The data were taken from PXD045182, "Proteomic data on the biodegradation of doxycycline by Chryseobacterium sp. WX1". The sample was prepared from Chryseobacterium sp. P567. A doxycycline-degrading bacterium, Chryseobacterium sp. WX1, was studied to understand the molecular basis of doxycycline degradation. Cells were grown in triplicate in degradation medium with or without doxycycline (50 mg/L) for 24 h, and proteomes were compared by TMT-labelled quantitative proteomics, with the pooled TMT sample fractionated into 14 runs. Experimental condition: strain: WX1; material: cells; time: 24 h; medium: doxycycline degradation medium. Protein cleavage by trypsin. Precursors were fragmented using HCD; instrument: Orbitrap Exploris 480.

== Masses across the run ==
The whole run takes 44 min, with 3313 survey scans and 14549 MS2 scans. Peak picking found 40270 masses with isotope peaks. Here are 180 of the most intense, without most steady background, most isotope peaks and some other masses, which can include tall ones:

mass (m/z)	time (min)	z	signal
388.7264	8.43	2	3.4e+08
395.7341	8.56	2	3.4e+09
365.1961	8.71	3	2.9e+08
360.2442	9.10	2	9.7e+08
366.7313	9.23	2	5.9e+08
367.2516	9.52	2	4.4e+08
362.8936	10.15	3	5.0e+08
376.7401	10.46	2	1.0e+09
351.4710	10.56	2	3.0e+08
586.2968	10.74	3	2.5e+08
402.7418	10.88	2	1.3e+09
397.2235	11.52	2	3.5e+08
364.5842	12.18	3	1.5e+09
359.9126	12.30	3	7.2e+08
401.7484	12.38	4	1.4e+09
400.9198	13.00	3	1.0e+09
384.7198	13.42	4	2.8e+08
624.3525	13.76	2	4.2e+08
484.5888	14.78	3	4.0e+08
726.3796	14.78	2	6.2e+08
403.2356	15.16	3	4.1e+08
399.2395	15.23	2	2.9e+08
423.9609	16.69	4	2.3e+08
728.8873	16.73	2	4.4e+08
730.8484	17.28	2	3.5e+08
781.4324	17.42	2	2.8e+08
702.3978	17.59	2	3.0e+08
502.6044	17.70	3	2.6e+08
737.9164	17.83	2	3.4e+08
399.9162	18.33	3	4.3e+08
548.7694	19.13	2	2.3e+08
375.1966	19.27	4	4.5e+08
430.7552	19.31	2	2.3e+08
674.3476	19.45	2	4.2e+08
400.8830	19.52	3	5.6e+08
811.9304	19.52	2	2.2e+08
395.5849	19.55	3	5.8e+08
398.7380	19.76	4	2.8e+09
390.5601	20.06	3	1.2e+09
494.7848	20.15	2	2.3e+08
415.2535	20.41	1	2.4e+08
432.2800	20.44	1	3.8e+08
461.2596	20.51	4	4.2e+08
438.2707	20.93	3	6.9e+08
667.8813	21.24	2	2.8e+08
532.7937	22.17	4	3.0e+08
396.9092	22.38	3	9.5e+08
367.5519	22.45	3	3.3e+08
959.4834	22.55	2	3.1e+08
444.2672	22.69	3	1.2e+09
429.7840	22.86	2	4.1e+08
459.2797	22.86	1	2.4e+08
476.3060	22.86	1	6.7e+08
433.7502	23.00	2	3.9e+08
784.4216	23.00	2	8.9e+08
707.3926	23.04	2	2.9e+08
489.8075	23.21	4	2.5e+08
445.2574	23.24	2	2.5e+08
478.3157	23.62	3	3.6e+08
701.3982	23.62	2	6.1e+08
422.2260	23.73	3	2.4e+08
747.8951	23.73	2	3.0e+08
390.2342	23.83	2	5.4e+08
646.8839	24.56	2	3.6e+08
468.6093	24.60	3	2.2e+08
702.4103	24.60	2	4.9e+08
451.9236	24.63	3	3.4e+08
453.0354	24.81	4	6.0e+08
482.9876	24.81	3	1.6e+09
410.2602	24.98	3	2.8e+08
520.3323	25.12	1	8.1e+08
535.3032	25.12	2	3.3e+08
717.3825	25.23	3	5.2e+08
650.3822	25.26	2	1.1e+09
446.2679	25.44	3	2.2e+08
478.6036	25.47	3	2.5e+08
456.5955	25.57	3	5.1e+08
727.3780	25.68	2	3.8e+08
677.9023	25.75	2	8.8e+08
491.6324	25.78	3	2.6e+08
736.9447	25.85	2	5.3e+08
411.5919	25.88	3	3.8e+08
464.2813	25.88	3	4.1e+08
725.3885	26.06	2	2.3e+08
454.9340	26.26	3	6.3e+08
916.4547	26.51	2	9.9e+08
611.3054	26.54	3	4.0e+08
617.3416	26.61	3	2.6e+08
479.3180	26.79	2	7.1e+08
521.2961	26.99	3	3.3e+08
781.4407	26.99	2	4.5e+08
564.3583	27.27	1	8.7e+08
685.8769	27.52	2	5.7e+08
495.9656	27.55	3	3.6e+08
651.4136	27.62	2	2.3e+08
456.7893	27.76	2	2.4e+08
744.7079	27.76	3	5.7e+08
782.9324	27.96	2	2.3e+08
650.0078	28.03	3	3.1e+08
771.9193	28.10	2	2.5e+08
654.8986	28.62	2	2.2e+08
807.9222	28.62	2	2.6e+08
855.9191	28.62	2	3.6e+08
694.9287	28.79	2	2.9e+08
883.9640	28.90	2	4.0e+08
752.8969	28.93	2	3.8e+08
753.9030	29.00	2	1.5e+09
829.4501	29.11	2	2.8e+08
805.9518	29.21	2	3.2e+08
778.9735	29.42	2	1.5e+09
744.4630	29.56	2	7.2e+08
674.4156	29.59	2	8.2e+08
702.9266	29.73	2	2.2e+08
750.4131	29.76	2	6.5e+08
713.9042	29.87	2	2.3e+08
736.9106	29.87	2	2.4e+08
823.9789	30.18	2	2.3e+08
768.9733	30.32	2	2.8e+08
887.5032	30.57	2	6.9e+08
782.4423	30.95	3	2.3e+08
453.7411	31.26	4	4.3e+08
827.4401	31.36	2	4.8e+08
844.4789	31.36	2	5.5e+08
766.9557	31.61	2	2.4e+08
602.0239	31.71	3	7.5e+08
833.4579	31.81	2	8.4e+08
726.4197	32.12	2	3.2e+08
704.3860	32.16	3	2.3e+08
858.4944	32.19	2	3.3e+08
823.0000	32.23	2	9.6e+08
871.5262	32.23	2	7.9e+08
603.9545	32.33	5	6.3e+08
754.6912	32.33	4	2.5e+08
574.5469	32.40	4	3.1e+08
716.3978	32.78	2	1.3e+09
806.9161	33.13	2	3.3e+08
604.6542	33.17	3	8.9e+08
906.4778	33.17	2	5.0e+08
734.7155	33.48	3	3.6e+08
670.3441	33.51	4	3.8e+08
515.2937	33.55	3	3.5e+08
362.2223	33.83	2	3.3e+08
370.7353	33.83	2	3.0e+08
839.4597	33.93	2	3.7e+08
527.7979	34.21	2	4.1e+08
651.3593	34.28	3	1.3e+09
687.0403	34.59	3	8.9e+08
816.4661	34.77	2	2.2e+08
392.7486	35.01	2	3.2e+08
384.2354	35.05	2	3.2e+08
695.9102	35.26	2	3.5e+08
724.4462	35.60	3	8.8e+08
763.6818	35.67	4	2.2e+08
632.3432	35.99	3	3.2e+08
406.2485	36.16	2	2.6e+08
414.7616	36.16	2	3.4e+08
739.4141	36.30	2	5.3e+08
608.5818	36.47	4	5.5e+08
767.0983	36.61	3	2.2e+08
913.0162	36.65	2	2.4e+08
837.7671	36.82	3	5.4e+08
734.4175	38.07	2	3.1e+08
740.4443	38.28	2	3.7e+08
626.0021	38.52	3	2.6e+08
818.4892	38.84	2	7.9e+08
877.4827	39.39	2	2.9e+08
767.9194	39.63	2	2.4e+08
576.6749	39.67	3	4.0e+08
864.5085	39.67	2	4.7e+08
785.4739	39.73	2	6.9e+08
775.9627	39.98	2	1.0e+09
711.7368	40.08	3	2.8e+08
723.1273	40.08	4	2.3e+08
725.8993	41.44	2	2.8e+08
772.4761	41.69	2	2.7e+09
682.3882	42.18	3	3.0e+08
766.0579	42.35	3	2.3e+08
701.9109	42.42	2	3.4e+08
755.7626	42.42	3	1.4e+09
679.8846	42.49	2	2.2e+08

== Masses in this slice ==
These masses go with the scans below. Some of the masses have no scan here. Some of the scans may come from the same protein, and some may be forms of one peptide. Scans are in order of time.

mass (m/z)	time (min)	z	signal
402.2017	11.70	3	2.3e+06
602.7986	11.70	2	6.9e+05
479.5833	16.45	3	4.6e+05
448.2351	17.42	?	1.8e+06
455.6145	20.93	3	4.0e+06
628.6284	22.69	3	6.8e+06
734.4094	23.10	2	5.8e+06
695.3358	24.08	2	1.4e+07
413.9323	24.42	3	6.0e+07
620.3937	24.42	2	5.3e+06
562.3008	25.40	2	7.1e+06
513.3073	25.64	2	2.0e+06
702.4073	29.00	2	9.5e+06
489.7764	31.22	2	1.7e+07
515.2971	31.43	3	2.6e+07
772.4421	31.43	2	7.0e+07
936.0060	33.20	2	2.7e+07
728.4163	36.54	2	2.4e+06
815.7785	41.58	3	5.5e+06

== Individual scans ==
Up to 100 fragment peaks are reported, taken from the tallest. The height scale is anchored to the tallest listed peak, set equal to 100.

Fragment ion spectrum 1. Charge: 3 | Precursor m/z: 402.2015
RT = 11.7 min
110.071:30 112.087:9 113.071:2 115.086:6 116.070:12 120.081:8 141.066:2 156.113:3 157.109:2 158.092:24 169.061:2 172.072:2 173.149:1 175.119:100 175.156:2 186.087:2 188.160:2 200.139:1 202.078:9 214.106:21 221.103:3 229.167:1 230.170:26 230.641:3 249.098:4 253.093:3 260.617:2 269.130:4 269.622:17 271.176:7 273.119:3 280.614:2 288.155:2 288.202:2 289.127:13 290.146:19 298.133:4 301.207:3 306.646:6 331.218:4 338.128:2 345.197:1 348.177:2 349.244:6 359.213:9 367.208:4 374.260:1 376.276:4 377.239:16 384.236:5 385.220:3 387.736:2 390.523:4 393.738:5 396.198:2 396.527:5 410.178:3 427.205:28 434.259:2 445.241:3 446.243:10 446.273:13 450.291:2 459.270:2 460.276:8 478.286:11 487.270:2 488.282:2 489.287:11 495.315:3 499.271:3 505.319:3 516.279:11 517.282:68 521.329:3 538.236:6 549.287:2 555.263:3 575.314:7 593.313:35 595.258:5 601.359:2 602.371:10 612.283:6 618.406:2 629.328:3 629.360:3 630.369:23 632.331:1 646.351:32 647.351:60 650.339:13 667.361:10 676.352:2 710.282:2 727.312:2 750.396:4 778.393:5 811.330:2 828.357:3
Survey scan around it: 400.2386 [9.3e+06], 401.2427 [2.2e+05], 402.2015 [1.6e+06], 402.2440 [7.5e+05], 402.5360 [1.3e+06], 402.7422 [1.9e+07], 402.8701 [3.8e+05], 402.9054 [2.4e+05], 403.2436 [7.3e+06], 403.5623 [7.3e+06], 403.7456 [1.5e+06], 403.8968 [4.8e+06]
Peaks accounted for:
175.12: y1 +R
290.15: y2 +D
427.21: y3 +H
214.11: y3^2+
555.26: y4 +Q
612.28: y5 +G
306.65: y5^2+
727.31: y6 +N[Deamidated]
828.36: y7 +T
377.24: b1 +[TMT6plex]-F
478.29: b2 +T
593.31: b3 +N[Deamidated]
650.34: b4 +G
778.39: b5 +Q
157.11: y1-H2O
158.09: y1-NH3
273.12: y2-NH3
410.18: y3-NH3
538.24: y4-NH3
269.13: y4-H2O^2+
269.62: y4-NH3^2+
595.26: y5-NH3
298.13: y5-NH3^2+
710.28: y6-NH3
811.33: y7-NH3
460.28: b2-H2O
349.24: a1
450.29: a2
750.40: a5
396.20: precursor-H2O^3+
396.53: precursor-NH3^3+
186.09: internal-GQ
253.09: internal-HD
110.07: imm(H)
112.09: imm(R-NH3)
120.08: imm(F)
230.17: intact tag
Candidate peptides:
* [TMT6plex]-FTN[Deamidated]GQHDR (confidence 99%)
From: T9SS type A sorting domain-containing protein (AOB46_19565, A0A0N1KSD6, Chryseobacterium indologenes)

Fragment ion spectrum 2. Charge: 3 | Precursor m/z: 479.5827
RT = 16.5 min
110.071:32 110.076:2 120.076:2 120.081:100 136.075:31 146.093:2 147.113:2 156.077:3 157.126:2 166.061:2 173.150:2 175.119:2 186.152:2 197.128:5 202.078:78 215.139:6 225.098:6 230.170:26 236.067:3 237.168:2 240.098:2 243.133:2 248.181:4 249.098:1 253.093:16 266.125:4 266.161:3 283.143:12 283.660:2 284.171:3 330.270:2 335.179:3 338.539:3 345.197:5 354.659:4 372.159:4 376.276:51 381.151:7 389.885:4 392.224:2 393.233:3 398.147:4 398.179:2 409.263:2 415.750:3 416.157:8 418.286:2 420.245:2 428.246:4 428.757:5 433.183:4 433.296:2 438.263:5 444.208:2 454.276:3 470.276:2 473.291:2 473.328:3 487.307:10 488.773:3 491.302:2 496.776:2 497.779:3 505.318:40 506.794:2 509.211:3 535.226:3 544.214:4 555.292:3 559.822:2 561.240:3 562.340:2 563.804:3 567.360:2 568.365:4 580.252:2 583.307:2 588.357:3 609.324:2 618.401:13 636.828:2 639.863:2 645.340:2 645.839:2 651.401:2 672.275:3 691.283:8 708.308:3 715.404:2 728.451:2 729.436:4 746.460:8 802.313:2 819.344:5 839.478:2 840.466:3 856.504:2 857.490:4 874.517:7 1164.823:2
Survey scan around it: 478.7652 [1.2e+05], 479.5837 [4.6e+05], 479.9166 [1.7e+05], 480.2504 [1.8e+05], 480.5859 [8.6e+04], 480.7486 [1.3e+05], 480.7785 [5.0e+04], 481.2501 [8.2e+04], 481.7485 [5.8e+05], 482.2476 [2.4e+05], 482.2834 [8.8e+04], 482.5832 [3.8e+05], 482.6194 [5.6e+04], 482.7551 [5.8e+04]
Peaks accounted for:
376.28: y1 +K[TMT6plex]
505.32: y2 +E
618.40: y3 +I
746.46: y4 +Q
874.52: y5 +Q
563.80: y7^2+ +DH
645.34: y8^2+ +Y
691.28: b5
819.34: b6 +Q
487.31: y2-H2O
728.45: y4-H2O
729.44: y4-NH3
856.50: y5-H2O
857.49: y5-NH3
428.76: y5-H2O^2+
497.78: y6-NH3^2+
555.29: y7-NH3^2+
636.83: y8-NH3^2+
802.31: b6-NH3
283.14: a2
215.14: internal-IE-CO
225.10: internal-DH-CO
243.13: internal-IE
253.09: internal-DH
266.13: internal-HQ
381.15: internal-DHQ
416.16: internal-YDH
509.21: internal-DHQQ
544.21: internal-YDHQ
110.07: imm(H)
120.08: imm(F)
136.08: imm(Y)
230.17: intact tag
645.84: y8^2+ 13C
Candidate peptides:
* FYDHQQIEK[TMT6plex] (confidence 99%)
From: a variant or close relative of Leucine--tRNA ligase (leuS, A0A411DI35, Chryseobacterium indologenes)

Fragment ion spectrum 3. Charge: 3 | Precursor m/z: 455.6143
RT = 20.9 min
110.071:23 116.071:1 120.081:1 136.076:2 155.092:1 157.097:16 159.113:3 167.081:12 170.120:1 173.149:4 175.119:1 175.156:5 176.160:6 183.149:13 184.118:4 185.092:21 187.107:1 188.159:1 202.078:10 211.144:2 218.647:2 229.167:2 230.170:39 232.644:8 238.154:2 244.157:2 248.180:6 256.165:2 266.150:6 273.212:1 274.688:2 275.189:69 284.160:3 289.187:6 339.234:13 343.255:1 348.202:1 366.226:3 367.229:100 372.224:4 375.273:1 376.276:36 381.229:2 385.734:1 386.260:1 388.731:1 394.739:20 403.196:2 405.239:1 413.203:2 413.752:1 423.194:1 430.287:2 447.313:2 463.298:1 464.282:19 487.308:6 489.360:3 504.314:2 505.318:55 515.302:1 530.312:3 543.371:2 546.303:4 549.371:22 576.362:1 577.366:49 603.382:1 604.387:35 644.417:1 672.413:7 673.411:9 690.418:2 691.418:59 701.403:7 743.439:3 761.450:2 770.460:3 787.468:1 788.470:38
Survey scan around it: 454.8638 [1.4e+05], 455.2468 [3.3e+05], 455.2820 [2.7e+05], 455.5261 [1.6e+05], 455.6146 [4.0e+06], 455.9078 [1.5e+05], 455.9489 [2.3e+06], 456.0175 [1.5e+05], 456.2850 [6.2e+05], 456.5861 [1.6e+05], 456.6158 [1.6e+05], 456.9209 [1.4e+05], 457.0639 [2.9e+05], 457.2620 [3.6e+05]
Peaks accounted for:
376.28: y1 +K[TMT6plex]
505.32: y2 +E
604.39: y3 +V
691.42: y4 +S
788.47: y5 +P
394.74: y5^2+
367.23: b1 +[TMT6plex]-H
184.12: b1^2+
464.28: b2 +P
232.64: b2^2+
577.37: b3 +L
289.19: b3^2+
761.45: b5 +PS
381.23: b5^2+
487.31: y2-H2O
244.16: y2-H2O^2+
673.41: y4-H2O
770.46: y5-H2O
385.73: y5-H2O^2+
743.44: b5-H2O
372.22: b5-H2O^2+
339.23: a1
549.37: a3
157.10: internal-PS-CO
159.11: internal-SV-CO
167.08: internal-PS-H2O
183.15: internal-PL-CO
185.09: internal-PS
187.11: internal-SV
211.14: internal-PL
266.15: internal-PSV-H2O
284.16: internal-PSV
413.20: internal-PSVE
110.07: imm(H)
230.17: intact tag
Candidate peptides:
* [TMT6plex]-HPLPSVEK[TMT6plex] (confidence 99%)
From: Sulfurtransferase (EU348_18675, A0A411DRU8, Chryseobacterium indologenes)

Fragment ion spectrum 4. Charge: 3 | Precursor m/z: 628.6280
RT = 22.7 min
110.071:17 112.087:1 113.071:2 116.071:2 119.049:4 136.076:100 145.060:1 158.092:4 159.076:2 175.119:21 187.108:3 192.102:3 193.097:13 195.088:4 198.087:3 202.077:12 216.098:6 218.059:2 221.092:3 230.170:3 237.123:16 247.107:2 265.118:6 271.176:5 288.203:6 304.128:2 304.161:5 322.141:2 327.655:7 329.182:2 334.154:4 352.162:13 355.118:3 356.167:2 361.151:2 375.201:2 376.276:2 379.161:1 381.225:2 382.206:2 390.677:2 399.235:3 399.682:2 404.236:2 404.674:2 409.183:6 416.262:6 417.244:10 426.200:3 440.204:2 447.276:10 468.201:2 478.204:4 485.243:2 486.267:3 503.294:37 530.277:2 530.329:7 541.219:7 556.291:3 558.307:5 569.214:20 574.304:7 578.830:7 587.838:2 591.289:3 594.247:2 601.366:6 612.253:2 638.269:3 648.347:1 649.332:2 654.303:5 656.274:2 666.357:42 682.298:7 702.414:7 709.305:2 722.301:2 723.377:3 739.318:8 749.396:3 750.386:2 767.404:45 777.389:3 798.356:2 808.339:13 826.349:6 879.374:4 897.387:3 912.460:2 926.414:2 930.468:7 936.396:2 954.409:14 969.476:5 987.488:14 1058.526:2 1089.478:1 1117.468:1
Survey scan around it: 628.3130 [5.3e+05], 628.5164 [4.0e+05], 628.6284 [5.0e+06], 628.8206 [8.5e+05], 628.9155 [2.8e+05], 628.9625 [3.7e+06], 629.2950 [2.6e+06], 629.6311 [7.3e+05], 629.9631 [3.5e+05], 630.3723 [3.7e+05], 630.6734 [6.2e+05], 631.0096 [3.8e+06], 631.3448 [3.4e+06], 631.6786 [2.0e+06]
Peaks accounted for:
175.12: y1 +R
288.20: y2 +L
416.26: y3 +Q
503.29: y4 +S
666.36: y5 +Y
767.40: y6 +T
930.47: y7 +Y
987.49: y8 +G
1058.53: y9 +A
352.16: b3 +DVH
409.18: b4 +G
569.21: b5 +C[Carbamidomethyl]
682.30: b6 +I
739.32: b7 +G
826.35: b8 +S
897.39: b9 +A
954.41: b10 +G
1117.47: b11 +Y
158.09: y1-NH3
271.18: y2-NH3
399.24: y3-NH3
486.27: y4-NH3
648.35: y5-H2O
649.33: y5-NH3
749.40: y6-H2O
375.20: y6-H2O^2+
912.46: y7-H2O
969.48: y8-H2O
485.24: y8-H2O^2+
334.15: b3-H2O
808.34: b8-H2O
404.67: b8-H2O^2+
879.37: b9-H2O
936.40: b10-H2O
187.11: a2
541.22: a5
654.30: a6
798.36: a8
926.41: a10
1089.48: a11
145.06: internal-GS
159.08: internal-SA
193.10: internal-GY-CO
195.09: internal-HG
198.09: internal-SQ-H2O
216.10: internal-SQ
218.06: internal-GC[Carbamidomethyl]
221.09: internal-GY
237.12: internal-YT-CO
247.11: internal-YT-H2O
265.12: internal-YT
304.13: internal-GYT-H2O
322.14: internal-GYT
329.18: internal-SQL
355.12: internal-HGC[Carbamidomethyl]
361.15: internal-YSQ-H2O
379.16: internal-YSQ
468.20: internal-HGC[Carbamidomethyl]I
110.07: imm(H)
112.09: imm(R-NH3)
136.08: imm(Y)
Candidate peptides:
* DVHGC[Carbamidomethyl]IGSAGYTYSQLR (confidence 99%)
From: Uncharacterized protein (EU348_03080, A0A411DII8, Chryseobacterium indologenes)

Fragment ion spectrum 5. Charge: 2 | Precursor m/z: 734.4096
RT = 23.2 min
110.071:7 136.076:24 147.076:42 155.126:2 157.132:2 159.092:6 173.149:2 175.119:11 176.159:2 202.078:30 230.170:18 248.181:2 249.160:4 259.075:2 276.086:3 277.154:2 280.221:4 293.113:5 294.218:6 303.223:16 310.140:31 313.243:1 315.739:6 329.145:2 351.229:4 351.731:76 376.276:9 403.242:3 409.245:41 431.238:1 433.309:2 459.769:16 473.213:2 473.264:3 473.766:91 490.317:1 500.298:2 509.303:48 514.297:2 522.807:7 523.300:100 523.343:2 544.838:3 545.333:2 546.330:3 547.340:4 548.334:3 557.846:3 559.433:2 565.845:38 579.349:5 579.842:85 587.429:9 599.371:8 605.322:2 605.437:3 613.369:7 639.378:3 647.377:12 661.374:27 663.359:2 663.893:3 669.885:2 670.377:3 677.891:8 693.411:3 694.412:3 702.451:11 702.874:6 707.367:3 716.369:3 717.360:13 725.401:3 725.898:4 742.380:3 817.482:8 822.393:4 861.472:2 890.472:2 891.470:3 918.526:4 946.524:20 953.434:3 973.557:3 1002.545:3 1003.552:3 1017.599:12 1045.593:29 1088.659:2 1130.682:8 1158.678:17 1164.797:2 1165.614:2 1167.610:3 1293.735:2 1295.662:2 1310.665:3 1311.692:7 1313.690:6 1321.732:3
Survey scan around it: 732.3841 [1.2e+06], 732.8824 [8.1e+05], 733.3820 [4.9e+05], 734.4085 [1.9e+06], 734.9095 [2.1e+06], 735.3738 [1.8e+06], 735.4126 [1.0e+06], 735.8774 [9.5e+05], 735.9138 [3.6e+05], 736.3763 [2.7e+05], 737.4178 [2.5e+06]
Peaks accounted for:
147.08: y1 +Q
310.14: y2 +Y
587.43: b1 +[TMT6plex]-K[TMT6plex]
702.45: b2 +N[Deamidated]
817.48: b3 +D
946.52: b4 +E
473.77: b4^2+
1045.59: b5 +V
523.30: b5^2+
1158.68: b6 +I
579.84: b6^2+
1321.73: b7 +Y
661.37: b7^2+
293.11: y2-NH3
514.30: b5-H2O^2+
559.43: a1
918.53: a4
1017.60: a5
1130.68: a6
725.40: precursor-H2O^2+
725.90: precursor-NH3^2+
249.16: internal-IY-CO
277.15: internal-IY
136.08: imm(Y)
230.17: intact tag
Candidate peptides:
* [TMT6plex]-K[TMT6plex]N[Deamidated]DEVIYQ (confidence 99%)
From: Uncharacterized protein (EU348_03080, A0A411DII8, Chryseobacterium indologenes)

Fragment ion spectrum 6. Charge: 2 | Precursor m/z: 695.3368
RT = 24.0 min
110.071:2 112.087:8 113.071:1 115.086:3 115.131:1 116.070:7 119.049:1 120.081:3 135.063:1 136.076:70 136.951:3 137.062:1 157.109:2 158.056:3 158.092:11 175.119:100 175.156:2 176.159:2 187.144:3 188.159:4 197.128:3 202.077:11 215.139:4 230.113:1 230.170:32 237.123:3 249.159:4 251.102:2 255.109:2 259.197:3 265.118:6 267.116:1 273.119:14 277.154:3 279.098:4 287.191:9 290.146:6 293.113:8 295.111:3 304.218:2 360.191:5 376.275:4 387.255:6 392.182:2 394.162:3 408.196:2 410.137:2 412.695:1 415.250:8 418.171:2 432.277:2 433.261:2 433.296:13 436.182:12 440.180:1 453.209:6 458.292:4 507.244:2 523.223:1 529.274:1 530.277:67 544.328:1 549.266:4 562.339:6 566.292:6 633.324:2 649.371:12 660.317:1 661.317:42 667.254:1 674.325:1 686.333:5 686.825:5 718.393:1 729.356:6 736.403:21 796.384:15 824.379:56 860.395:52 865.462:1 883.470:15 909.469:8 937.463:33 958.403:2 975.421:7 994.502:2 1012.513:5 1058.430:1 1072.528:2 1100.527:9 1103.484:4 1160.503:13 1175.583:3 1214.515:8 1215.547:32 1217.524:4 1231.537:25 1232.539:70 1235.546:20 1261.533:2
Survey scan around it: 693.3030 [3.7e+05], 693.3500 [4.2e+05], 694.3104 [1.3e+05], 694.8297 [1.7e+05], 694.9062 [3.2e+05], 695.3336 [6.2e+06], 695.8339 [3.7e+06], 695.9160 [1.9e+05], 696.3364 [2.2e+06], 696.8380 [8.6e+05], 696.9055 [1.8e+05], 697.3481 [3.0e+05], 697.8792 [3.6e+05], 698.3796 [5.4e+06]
Peaks accounted for:
175.12: y1 +R
290.15: y2 +D
453.21: y3 +Y
566.29: y4 +L
729.36: y5 +Y
860.40: y6 +M
975.42: y7 +D
1103.48: y8 +Q
287.19: b1 +[TMT6plex]-G
415.25: b2 +Q
530.28: b3 +D
661.32: b4 +M
824.38: b5 +Y
937.46: b6 +L
1100.53: b7 +Y
1215.55: b8 +D
157.11: y1-H2O
158.09: y1-NH3
273.12: y2-NH3
436.18: y3-NH3
549.27: y4-NH3
958.40: y7-NH3
259.20: a1
387.26: a2
633.32: a4
796.38: a5
909.47: a6
1072.53: a7
686.33: precursor-H2O^2+
686.83: precursor-NH3^2+
249.16: internal-YL-CO
251.10: internal-YD-CO
267.12: internal-MY-CO
277.15: internal-YL
279.10: internal-YD
295.11: internal-MY
392.18: internal-LYD
408.20: internal-MYL
410.14: internal-DMY
523.22: internal-DMYL
112.09: imm(R-NH3)
136.08: imm(Y)
230.17: intact tag
Candidate peptides:
* [TMT6plex]-GQDMYLYDR (confidence 99%)
From: TonB-dependent receptor (EU348_21910, A0A411DTE8, Chryseobacterium indologenes)

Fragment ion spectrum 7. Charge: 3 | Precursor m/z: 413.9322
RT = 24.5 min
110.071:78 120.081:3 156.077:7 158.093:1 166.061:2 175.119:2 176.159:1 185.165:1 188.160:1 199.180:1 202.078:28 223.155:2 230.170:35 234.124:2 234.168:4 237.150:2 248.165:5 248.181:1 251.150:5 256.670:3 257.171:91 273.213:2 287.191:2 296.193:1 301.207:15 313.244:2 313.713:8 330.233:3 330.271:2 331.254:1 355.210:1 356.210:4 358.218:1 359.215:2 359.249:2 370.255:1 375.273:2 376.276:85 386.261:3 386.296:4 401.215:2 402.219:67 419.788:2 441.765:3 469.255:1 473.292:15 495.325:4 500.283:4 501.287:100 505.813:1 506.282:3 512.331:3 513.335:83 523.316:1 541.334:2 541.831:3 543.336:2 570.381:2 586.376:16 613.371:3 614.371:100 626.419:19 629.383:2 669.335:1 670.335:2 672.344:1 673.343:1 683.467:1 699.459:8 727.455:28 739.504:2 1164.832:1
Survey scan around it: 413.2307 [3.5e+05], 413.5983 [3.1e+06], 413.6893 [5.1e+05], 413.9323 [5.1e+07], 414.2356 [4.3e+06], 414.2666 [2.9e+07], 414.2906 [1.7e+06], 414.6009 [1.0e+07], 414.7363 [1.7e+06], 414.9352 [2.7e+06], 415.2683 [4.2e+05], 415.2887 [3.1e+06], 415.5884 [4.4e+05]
Peaks accounted for:
376.28: y1 +K[TMT6plex]
513.34: y2 +H
257.17: y2^2+
626.42: y3 +L
313.71: y3^2+
739.50: y4 +L
370.26: y4^2+
419.79: y5^2+ +V
287.19: b1 +[TMT6plex]-G
402.22: b2 +D
501.29: b3 +V
614.37: b4 +L
727.46: b5 +L
359.25: y1-NH3
495.33: y2-H2O
473.29: a3
586.38: a4
699.46: a5
223.16: internal-LH-CO
251.15: internal-LH
110.07: imm(H)
230.17: intact tag
Candidate peptides:
* [TMT6plex]-GDVLLHK[TMT6plex] (confidence 99%)
From: DNA primase (dnaG, A0A411DQK6, Chryseobacterium indologenes)

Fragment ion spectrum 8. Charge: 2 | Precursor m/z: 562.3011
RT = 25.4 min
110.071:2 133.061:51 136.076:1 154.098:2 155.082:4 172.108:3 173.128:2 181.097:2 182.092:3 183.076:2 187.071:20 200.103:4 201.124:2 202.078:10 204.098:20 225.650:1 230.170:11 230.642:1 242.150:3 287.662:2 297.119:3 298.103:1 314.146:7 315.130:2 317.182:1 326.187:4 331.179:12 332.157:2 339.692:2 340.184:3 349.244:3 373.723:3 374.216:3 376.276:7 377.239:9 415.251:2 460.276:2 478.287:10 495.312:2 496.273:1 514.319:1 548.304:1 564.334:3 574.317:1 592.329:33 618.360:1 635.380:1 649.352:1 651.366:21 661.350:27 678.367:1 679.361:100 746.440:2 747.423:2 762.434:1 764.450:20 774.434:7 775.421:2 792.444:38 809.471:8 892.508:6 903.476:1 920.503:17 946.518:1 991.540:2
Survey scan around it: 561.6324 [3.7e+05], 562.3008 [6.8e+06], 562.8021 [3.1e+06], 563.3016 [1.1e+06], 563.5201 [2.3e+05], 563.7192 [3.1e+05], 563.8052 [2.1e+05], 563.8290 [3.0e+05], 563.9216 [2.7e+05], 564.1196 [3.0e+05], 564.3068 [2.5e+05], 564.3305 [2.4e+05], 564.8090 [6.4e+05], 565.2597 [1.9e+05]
Peaks accounted for:
133.06: y1 +N
204.10: y2 +A
332.16: y3 +Q
377.24: b1 +[TMT6plex]-F
478.29: b2 +T
592.33: b3 +N
679.36: b4 +S
792.44: b5 +L
920.50: b6 +Q
991.54: b7 +A
187.07: y2-NH3
314.15: y3-H2O
315.13: y3-NH3
460.28: b2-H2O
574.32: b3-H2O
661.35: b4-H2O
774.43: b5-H2O
775.42: b5-NH3
903.48: b6-NH3
349.24: a1
564.33: a3
651.37: a4
764.45: a5
892.51: a6
172.11: internal-QA-CO
173.13: internal-SL-CO
200.10: internal-QA
201.12: internal-SL
242.15: internal-LQ
230.17: intact tag
Candidate peptides:
* [TMT6plex]-FTNSLQAN (confidence 99%)
From: TonB-dependent receptor (EU348_21910, A0A411DTE8, Chryseobacterium indologenes)

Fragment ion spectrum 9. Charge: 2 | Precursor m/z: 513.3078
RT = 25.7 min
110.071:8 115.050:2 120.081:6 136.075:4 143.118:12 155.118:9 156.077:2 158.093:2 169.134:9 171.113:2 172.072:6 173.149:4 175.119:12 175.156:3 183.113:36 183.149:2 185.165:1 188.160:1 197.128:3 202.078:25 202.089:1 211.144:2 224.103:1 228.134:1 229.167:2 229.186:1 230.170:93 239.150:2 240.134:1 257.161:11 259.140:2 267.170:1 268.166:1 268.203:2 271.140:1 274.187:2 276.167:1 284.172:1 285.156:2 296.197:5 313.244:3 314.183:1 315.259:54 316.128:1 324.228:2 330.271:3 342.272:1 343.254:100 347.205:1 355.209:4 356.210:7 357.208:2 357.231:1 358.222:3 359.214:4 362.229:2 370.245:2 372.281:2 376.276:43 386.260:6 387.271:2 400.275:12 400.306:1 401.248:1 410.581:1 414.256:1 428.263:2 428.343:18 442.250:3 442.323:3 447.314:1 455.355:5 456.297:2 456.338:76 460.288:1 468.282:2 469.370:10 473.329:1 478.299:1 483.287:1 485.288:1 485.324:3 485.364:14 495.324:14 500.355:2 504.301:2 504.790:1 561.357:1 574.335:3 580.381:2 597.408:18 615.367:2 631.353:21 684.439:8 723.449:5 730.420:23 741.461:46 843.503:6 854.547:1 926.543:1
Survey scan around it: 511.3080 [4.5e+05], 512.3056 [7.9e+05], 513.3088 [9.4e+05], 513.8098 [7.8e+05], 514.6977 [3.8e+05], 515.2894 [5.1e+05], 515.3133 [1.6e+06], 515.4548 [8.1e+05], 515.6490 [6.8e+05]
Peaks accounted for:
175.12: y1 +R
274.19: y2 +V
387.27: y3 +I
500.36: y4 +L
597.41: y5 +P
684.44: y6 +S
741.46: y7 +G
854.55: y8 +I
115.05: b2 +GG
172.07: b3 +G
285.16: b4 +I
158.09: y1-NH3
257.16: y2-NH3
370.25: y3-NH3
580.38: y5-NH3
723.45: y7-H2O
362.23: y7-H2O^2+
504.30: precursor-H2O^2+
504.79: precursor-NH3^2+
Candidate peptides:
* GGGIGSPLIVR (confidence 99%)
From: Efflux RND transporter periplasmic adaptor subunit (EG352_11160, A0AAD1DUX8, Chryseobacterium indologenes)

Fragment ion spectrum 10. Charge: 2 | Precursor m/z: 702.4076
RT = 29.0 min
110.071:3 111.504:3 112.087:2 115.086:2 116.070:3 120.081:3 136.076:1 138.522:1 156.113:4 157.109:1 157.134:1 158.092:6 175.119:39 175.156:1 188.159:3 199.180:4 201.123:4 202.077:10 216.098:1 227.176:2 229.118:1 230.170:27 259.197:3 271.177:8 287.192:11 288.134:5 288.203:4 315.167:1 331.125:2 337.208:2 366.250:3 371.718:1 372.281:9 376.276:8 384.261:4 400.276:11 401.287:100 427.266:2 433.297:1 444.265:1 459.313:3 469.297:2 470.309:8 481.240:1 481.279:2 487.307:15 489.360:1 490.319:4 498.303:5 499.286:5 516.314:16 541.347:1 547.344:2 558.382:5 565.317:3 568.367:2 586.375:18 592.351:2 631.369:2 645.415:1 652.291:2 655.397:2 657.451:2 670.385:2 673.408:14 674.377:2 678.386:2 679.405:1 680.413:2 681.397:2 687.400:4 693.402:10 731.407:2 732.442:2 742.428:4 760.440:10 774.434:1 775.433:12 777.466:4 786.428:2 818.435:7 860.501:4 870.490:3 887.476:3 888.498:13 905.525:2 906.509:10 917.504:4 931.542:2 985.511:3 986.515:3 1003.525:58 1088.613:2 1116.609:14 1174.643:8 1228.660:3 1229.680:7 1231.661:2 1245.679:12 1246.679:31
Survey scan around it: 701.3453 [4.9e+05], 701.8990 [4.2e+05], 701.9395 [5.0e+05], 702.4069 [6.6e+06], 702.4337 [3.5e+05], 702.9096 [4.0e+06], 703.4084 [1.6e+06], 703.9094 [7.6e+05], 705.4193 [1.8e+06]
Peaks accounted for:
175.12: y1 +R
288.20: y2 +I
401.29: y3 +L
516.31: y4 +N[Deamidated]
731.41: y6 +SQ
818.44: y7 +S
917.50: y8 +V
287.19: b1 +[TMT6plex]-G
400.28: b2 +L
487.31: b3 +S
586.38: b4 +V
673.41: b5 +S
760.44: b6 +S
888.50: b7 +Q
1003.53: b8 +N[Deamidated]
1116.61: b9 +L
157.11: y1-H2O
158.09: y1-NH3
271.18: y2-NH3
384.26: y3-NH3
498.30: y4-H2O
499.29: y4-NH3
469.30: b3-H2O
568.37: b4-H2O
655.40: b5-H2O
742.43: b6-H2O
870.49: b7-H2O
985.51: b8-H2O
259.20: a1
372.28: a2
459.31: a3
558.38: a4
645.42: a5
732.44: a6
860.50: a7
1088.61: a9
693.40: precursor-H2O^2+
199.18: internal-LI-CO
201.12: internal-LS
216.10: internal-SQ
227.18: internal-LI
229.12: internal-N[Deamidated]L
331.13: internal-SQN[Deamidated]
112.09: imm(R-NH3)
230.17: intact tag
Candidate peptides:
* [TMT6plex]-GLSVSSQN[Deamidated]LIR (confidence 99%)
From: ATP synthase subunit delta (atpH, A0A1Z3W0T4, Chryseobacterium indologenes)

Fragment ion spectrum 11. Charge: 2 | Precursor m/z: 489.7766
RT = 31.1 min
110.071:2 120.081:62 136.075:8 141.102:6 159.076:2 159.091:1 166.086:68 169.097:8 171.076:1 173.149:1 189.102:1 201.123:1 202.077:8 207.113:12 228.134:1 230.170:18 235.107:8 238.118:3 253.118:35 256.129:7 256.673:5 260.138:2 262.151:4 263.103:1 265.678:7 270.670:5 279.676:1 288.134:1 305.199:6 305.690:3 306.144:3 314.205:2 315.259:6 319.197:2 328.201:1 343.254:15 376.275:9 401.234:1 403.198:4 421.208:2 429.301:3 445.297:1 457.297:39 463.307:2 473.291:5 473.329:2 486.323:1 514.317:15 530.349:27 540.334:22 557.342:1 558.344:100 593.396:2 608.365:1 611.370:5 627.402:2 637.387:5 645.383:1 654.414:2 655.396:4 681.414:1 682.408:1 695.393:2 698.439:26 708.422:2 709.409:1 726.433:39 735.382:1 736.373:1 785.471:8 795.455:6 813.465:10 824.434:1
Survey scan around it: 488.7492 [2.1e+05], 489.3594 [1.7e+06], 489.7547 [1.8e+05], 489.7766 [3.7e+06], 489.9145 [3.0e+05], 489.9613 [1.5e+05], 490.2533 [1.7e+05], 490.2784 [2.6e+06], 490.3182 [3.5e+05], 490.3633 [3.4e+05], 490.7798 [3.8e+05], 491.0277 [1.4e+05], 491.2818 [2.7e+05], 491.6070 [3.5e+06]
Peaks accounted for:
166.09: y1 +F
253.12: y2 +S
421.21: y4 +PA
343.25: b1 +[TMT6plex]-L
457.30: b2 +N
558.34: b3 +T
655.40: b4 +P
726.43: b5 +A
813.47: b6 +S
235.11: y2-H2O
306.14: y3-H2O
403.20: y4-H2O
540.33: b3-H2O
637.39: b4-H2O
708.42: b5-H2O
709.41: b5-NH3
795.46: b6-H2O
315.26: a1
429.30: a2
530.35: a3
627.40: a4
698.44: a5
785.47: a6
141.10: internal-PA-CO
159.08: internal-AS
169.10: internal-PA
238.12: internal-PAS-H2O
256.13: internal-PAS
120.08: imm(F)
230.17: intact tag
Candidate peptides:
* [TMT6plex]-LNTPASF (confidence 99%)
From: T9SS type A sorting domain-containing protein (EU348_20210, A0A411DSN7, Chryseobacterium indologenes)

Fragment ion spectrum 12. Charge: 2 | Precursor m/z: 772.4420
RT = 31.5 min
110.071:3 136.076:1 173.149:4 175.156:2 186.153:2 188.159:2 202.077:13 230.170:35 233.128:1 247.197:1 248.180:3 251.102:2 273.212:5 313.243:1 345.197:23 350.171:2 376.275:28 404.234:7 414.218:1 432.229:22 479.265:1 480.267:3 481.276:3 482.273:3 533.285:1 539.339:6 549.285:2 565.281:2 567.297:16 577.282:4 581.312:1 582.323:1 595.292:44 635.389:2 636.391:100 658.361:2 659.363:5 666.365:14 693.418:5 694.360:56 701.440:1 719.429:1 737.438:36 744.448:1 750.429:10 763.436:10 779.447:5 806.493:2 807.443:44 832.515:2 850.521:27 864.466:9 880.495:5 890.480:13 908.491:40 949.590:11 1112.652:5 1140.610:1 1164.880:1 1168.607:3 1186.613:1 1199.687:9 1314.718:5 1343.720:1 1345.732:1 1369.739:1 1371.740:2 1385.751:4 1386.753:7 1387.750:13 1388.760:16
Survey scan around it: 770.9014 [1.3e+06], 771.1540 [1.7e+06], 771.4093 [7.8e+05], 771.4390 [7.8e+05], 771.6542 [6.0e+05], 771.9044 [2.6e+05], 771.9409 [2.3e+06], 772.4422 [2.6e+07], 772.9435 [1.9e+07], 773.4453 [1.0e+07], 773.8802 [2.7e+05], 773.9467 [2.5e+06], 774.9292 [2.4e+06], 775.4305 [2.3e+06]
Peaks accounted for:
376.28: y1 +K[TMT6plex]
539.34: y2 +Y
636.39: y3 +P
737.44: y4 +T
850.52: y5 +L
949.59: y6 +V
1112.65: y7 +Y
1199.69: y8 +S
345.20: b1 +[TMT6plex]-D
432.23: b2 +S
595.29: b3 +Y
694.36: b4 +V
807.44: b5 +L
908.49: b6 +T
1168.61: b8 +PY
719.43: y4-H2O
832.52: y5-H2O
414.22: b2-H2O
577.28: b3-H2O
890.48: b6-H2O
404.23: a2
567.30: a3
666.37: a4
779.45: a5
880.50: a6
1140.61: a8
763.44: precursor-H2O^2+
251.10: internal-SY
350.17: internal-SYV
136.08: imm(Y)
230.17: intact tag
Candidate peptides:
* [TMT6plex]-DSYVLTPYK[TMT6plex] (confidence 99%)
From: Uncharacterized protein (EU348_03080, A0A411DII8, Chryseobacterium indologenes)

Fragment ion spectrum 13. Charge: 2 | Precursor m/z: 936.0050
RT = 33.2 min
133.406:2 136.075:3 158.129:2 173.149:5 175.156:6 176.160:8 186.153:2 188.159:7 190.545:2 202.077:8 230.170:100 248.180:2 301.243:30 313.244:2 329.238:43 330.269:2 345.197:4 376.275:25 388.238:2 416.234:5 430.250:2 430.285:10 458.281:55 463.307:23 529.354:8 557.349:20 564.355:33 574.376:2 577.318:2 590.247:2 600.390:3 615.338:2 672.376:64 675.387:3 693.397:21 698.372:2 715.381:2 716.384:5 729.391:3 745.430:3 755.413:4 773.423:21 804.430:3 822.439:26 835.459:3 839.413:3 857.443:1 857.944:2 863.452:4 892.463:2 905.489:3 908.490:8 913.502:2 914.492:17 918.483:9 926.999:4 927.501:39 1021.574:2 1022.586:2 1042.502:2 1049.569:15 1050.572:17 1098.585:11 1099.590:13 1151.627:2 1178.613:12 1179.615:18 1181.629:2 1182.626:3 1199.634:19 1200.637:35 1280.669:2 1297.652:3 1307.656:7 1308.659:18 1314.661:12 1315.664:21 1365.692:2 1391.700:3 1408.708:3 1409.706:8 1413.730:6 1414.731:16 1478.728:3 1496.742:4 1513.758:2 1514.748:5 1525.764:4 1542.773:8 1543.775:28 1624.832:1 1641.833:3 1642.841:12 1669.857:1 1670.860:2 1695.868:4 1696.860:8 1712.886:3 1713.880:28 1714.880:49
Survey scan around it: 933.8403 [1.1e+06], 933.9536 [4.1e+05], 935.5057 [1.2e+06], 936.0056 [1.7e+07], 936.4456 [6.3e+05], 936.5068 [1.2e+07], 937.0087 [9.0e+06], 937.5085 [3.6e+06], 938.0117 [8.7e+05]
Peaks accounted for:
376.28: y1 +K[TMT6plex]
463.31: y2 +S
564.36: y3 +T
693.40: y4 +E
822.44: y5 +E
1098.59: y7 +YI
1199.63: y8 +T
1314.66: y9 +D
1413.73: y10 +V
1542.77: y11 +E
329.24: b1 +[TMT6plex]-V
458.28: b2 +E
557.35: b3 +V
672.38: b4 +D
773.42: b5 +T
1049.57: b7 +YI
1178.61: b8 +E
1307.66: b9 +E
1408.71: b10 +T
675.39: y4-H2O
804.43: y5-H2O
1181.63: y8-H2O
755.41: b5-H2O
918.48: b6-H2O
301.24: a1
430.29: a2
529.35: a3
745.43: a5
1021.57: a7
927.00: precursor-H2O^2+
927.50: precursor-NH3^2+
136.08: imm(Y)
230.17: intact tag
1022.59: a7 13C
1050.57: b7 13C
1099.59: y7 13C
1182.63: y8-H2O 13C
Candidate peptides:
* [TMT6plex]-VEVDTYIEETSK[TMT6plex] (confidence 99%)
From: Leucine--tRNA ligase (leuS, A0A411DI35, Chryseobacterium indologenes)

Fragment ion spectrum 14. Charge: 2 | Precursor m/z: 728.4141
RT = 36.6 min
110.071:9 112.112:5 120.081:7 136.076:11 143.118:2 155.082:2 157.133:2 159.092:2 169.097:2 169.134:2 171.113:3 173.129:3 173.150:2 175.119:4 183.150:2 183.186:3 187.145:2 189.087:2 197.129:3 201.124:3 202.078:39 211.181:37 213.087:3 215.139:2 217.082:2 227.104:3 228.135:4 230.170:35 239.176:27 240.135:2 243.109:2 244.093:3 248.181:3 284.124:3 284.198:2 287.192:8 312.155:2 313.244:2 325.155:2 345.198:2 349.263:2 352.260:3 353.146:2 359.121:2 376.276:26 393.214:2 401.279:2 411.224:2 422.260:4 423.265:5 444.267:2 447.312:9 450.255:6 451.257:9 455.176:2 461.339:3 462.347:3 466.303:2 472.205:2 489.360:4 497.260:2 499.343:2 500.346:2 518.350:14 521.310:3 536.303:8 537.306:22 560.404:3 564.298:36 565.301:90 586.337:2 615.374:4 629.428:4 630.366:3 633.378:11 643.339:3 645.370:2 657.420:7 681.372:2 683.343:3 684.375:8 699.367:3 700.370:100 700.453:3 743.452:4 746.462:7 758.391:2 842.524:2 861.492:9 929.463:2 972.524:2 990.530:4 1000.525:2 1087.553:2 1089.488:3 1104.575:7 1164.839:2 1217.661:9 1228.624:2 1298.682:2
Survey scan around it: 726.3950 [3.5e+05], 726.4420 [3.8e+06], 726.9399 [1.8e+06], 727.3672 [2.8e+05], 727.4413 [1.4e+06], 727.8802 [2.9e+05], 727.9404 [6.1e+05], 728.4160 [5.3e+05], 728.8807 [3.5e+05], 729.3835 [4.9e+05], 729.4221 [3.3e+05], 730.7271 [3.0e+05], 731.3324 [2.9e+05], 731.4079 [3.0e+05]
Peaks accounted for: none
Candidate peptides: none found

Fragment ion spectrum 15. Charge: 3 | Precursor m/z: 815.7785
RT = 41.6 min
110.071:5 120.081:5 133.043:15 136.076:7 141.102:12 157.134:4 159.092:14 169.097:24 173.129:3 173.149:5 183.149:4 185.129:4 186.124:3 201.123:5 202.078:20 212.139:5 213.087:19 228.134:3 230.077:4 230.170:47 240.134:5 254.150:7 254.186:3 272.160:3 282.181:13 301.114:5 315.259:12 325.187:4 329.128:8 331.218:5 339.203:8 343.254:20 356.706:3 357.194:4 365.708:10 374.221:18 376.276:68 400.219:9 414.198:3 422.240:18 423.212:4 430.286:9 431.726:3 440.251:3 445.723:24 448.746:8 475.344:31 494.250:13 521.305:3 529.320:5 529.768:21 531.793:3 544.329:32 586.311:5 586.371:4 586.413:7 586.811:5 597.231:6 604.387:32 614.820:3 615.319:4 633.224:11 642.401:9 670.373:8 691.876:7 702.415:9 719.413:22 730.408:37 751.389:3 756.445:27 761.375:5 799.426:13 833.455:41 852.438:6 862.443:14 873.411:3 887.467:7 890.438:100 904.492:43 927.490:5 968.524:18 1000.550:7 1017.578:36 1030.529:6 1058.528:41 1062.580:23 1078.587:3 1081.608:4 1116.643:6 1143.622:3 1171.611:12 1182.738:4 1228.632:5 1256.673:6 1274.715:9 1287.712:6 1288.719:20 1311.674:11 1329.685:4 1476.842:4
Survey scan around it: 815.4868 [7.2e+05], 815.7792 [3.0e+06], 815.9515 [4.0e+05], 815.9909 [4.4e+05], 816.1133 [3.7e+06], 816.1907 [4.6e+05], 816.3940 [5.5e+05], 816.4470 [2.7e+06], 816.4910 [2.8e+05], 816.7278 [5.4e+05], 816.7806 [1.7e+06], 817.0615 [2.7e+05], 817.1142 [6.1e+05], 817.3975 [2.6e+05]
Peaks accounted for:
376.28: y1 +K[TMT6plex]
475.34: y2 +V
604.39: y3 +E
719.41: y4 +D
833.46: y5 +N
904.49: y6 +A
1017.58: y7 +L
1116.64: y8 +V
1274.72: y10 +GT
331.22: b1 +[TMT6plex]-T
430.29: b2 +V
544.33: b3 +N
730.41: b4 +W
890.44: b5 +C[Carbamidomethyl]
1058.53: b7 +PA
1171.61: b8 +L
1228.63: b9 +G
1329.69: b10 +T
586.37: y3-H2O
887.47: y6-NH3
1000.55: y7-NH3
873.41: b5-NH3
1311.67: b10-H2O
702.42: a4
862.44: a5
1030.53: a7
1143.62: a8
141.10: internal-PA-CO
157.13: internal-AL-CO
169.10: internal-PA
173.13: internal-TV-CO
185.13: internal-AL
201.12: internal-TV
230.08: internal-ND
254.15: internal-LGT-H2O
272.16: internal-LGT
282.18: internal-PAL
301.11: internal-AND
329.13: internal-C[Carbamidomethyl]PA
339.20: internal-PALG
414.20: internal-LAND
440.25: internal-PALGT
133.04: imm(C(cam))
159.09: imm(W)
230.17: intact tag
Candidate peptides:
* [TMT6plex]-TVNWC[Carbamidomethyl]PALGTVLANDEVK[TMT6plex] (confidence 99%)
From: Leucine--tRNA ligase (leuS, A0A411DI35, Chryseobacterium indologenes)

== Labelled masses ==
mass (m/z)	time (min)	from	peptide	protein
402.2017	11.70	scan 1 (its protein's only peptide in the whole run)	[TMT6plex]-FTN[Deamidated]GQHDR	T9SS type A sorting domain-containing protein (A0A0N1KSD6) (rests on one peptide)
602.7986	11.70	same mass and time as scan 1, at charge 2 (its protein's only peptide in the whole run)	[TMT6plex]-FTN[Deamidated]GQHDR	T9SS type A sorting domain-containing protein (A0A0N1KSD6) (rests on one peptide)
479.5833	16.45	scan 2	FYDHQQIEK[TMT6plex]	a variant or close relative of leuS
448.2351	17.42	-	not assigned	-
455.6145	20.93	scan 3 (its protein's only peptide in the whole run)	[TMT6plex]-HPLPSVEK[TMT6plex]	Sulfurtransferase (A0A411DRU8) (rests on one peptide)
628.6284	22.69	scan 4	DVHGC[Carbamidomethyl]IGSAGYTYSQLR	Uncharacterized protein (A0A411DII8)
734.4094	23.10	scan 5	[TMT6plex]-K[TMT6plex]N[Deamidated]DEVIYQ	Uncharacterized protein (A0A411DII8)
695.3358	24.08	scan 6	[TMT6plex]-GQDMYLYDR	TonB-dependent receptor (A0A411DTE8)
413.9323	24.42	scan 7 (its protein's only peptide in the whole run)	[TMT6plex]-GDVLLHK[TMT6plex]	dnaG (rests on one peptide)
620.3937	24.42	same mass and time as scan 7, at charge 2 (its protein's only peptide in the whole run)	[TMT6plex]-GDVLLHK[TMT6plex]	dnaG (rests on one peptide)
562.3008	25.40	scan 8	[TMT6plex]-FTNSLQAN	TonB-dependent receptor (A0A411DTE8)
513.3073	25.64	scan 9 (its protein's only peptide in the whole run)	GGGIGSPLIVR	Efflux RND transporter periplasmic adaptor subunit (A0AAD1DUX8) (rests on one peptide)
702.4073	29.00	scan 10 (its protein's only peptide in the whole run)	[TMT6plex]-GLSVSSQN[Deamidated]LIR	atpH (rests on one peptide)
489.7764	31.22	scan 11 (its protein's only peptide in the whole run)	[TMT6plex]-LNTPASF	T9SS type A sorting domain-containing protein (A0A411DSN7) (rests on one peptide)
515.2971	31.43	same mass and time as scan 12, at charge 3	[TMT6plex]-DSYVLTPYK[TMT6plex]	Uncharacterized protein (A0A411DII8)
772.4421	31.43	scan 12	[TMT6plex]-DSYVLTPYK[TMT6plex]	Uncharacterized protein (A0A411DII8)
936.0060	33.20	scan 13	[TMT6plex]-VEVDTYIEETSK[TMT6plex]	leuS
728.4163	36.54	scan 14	not assigned	-
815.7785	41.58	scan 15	[TMT6plex]-TVNWC[Carbamidomethyl]PALGTVLANDEVK[TMT6plex]	leuS

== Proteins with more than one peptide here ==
- Scans 2, 13 and 15: 3 peptides of Leucine--tRNA ligase (leuS, A0A411DI35, Chryseobacterium indologenes) or of its close relatives.
- Scans 4, 5 and 12: 3 peptides of Uncharacterized protein (EU348_03080, A0A411DII8, Chryseobacterium indologenes). These scans cover residues 30-46, 114-122 and 129-136 of its 136 residues.
- Scans 6 and 8: 2 peptides of TonB-dependent receptor (EU348_21910, A0A411DTE8, Chryseobacterium indologenes). These scans cover residues 185-192 and 279-287 of its 603 residues.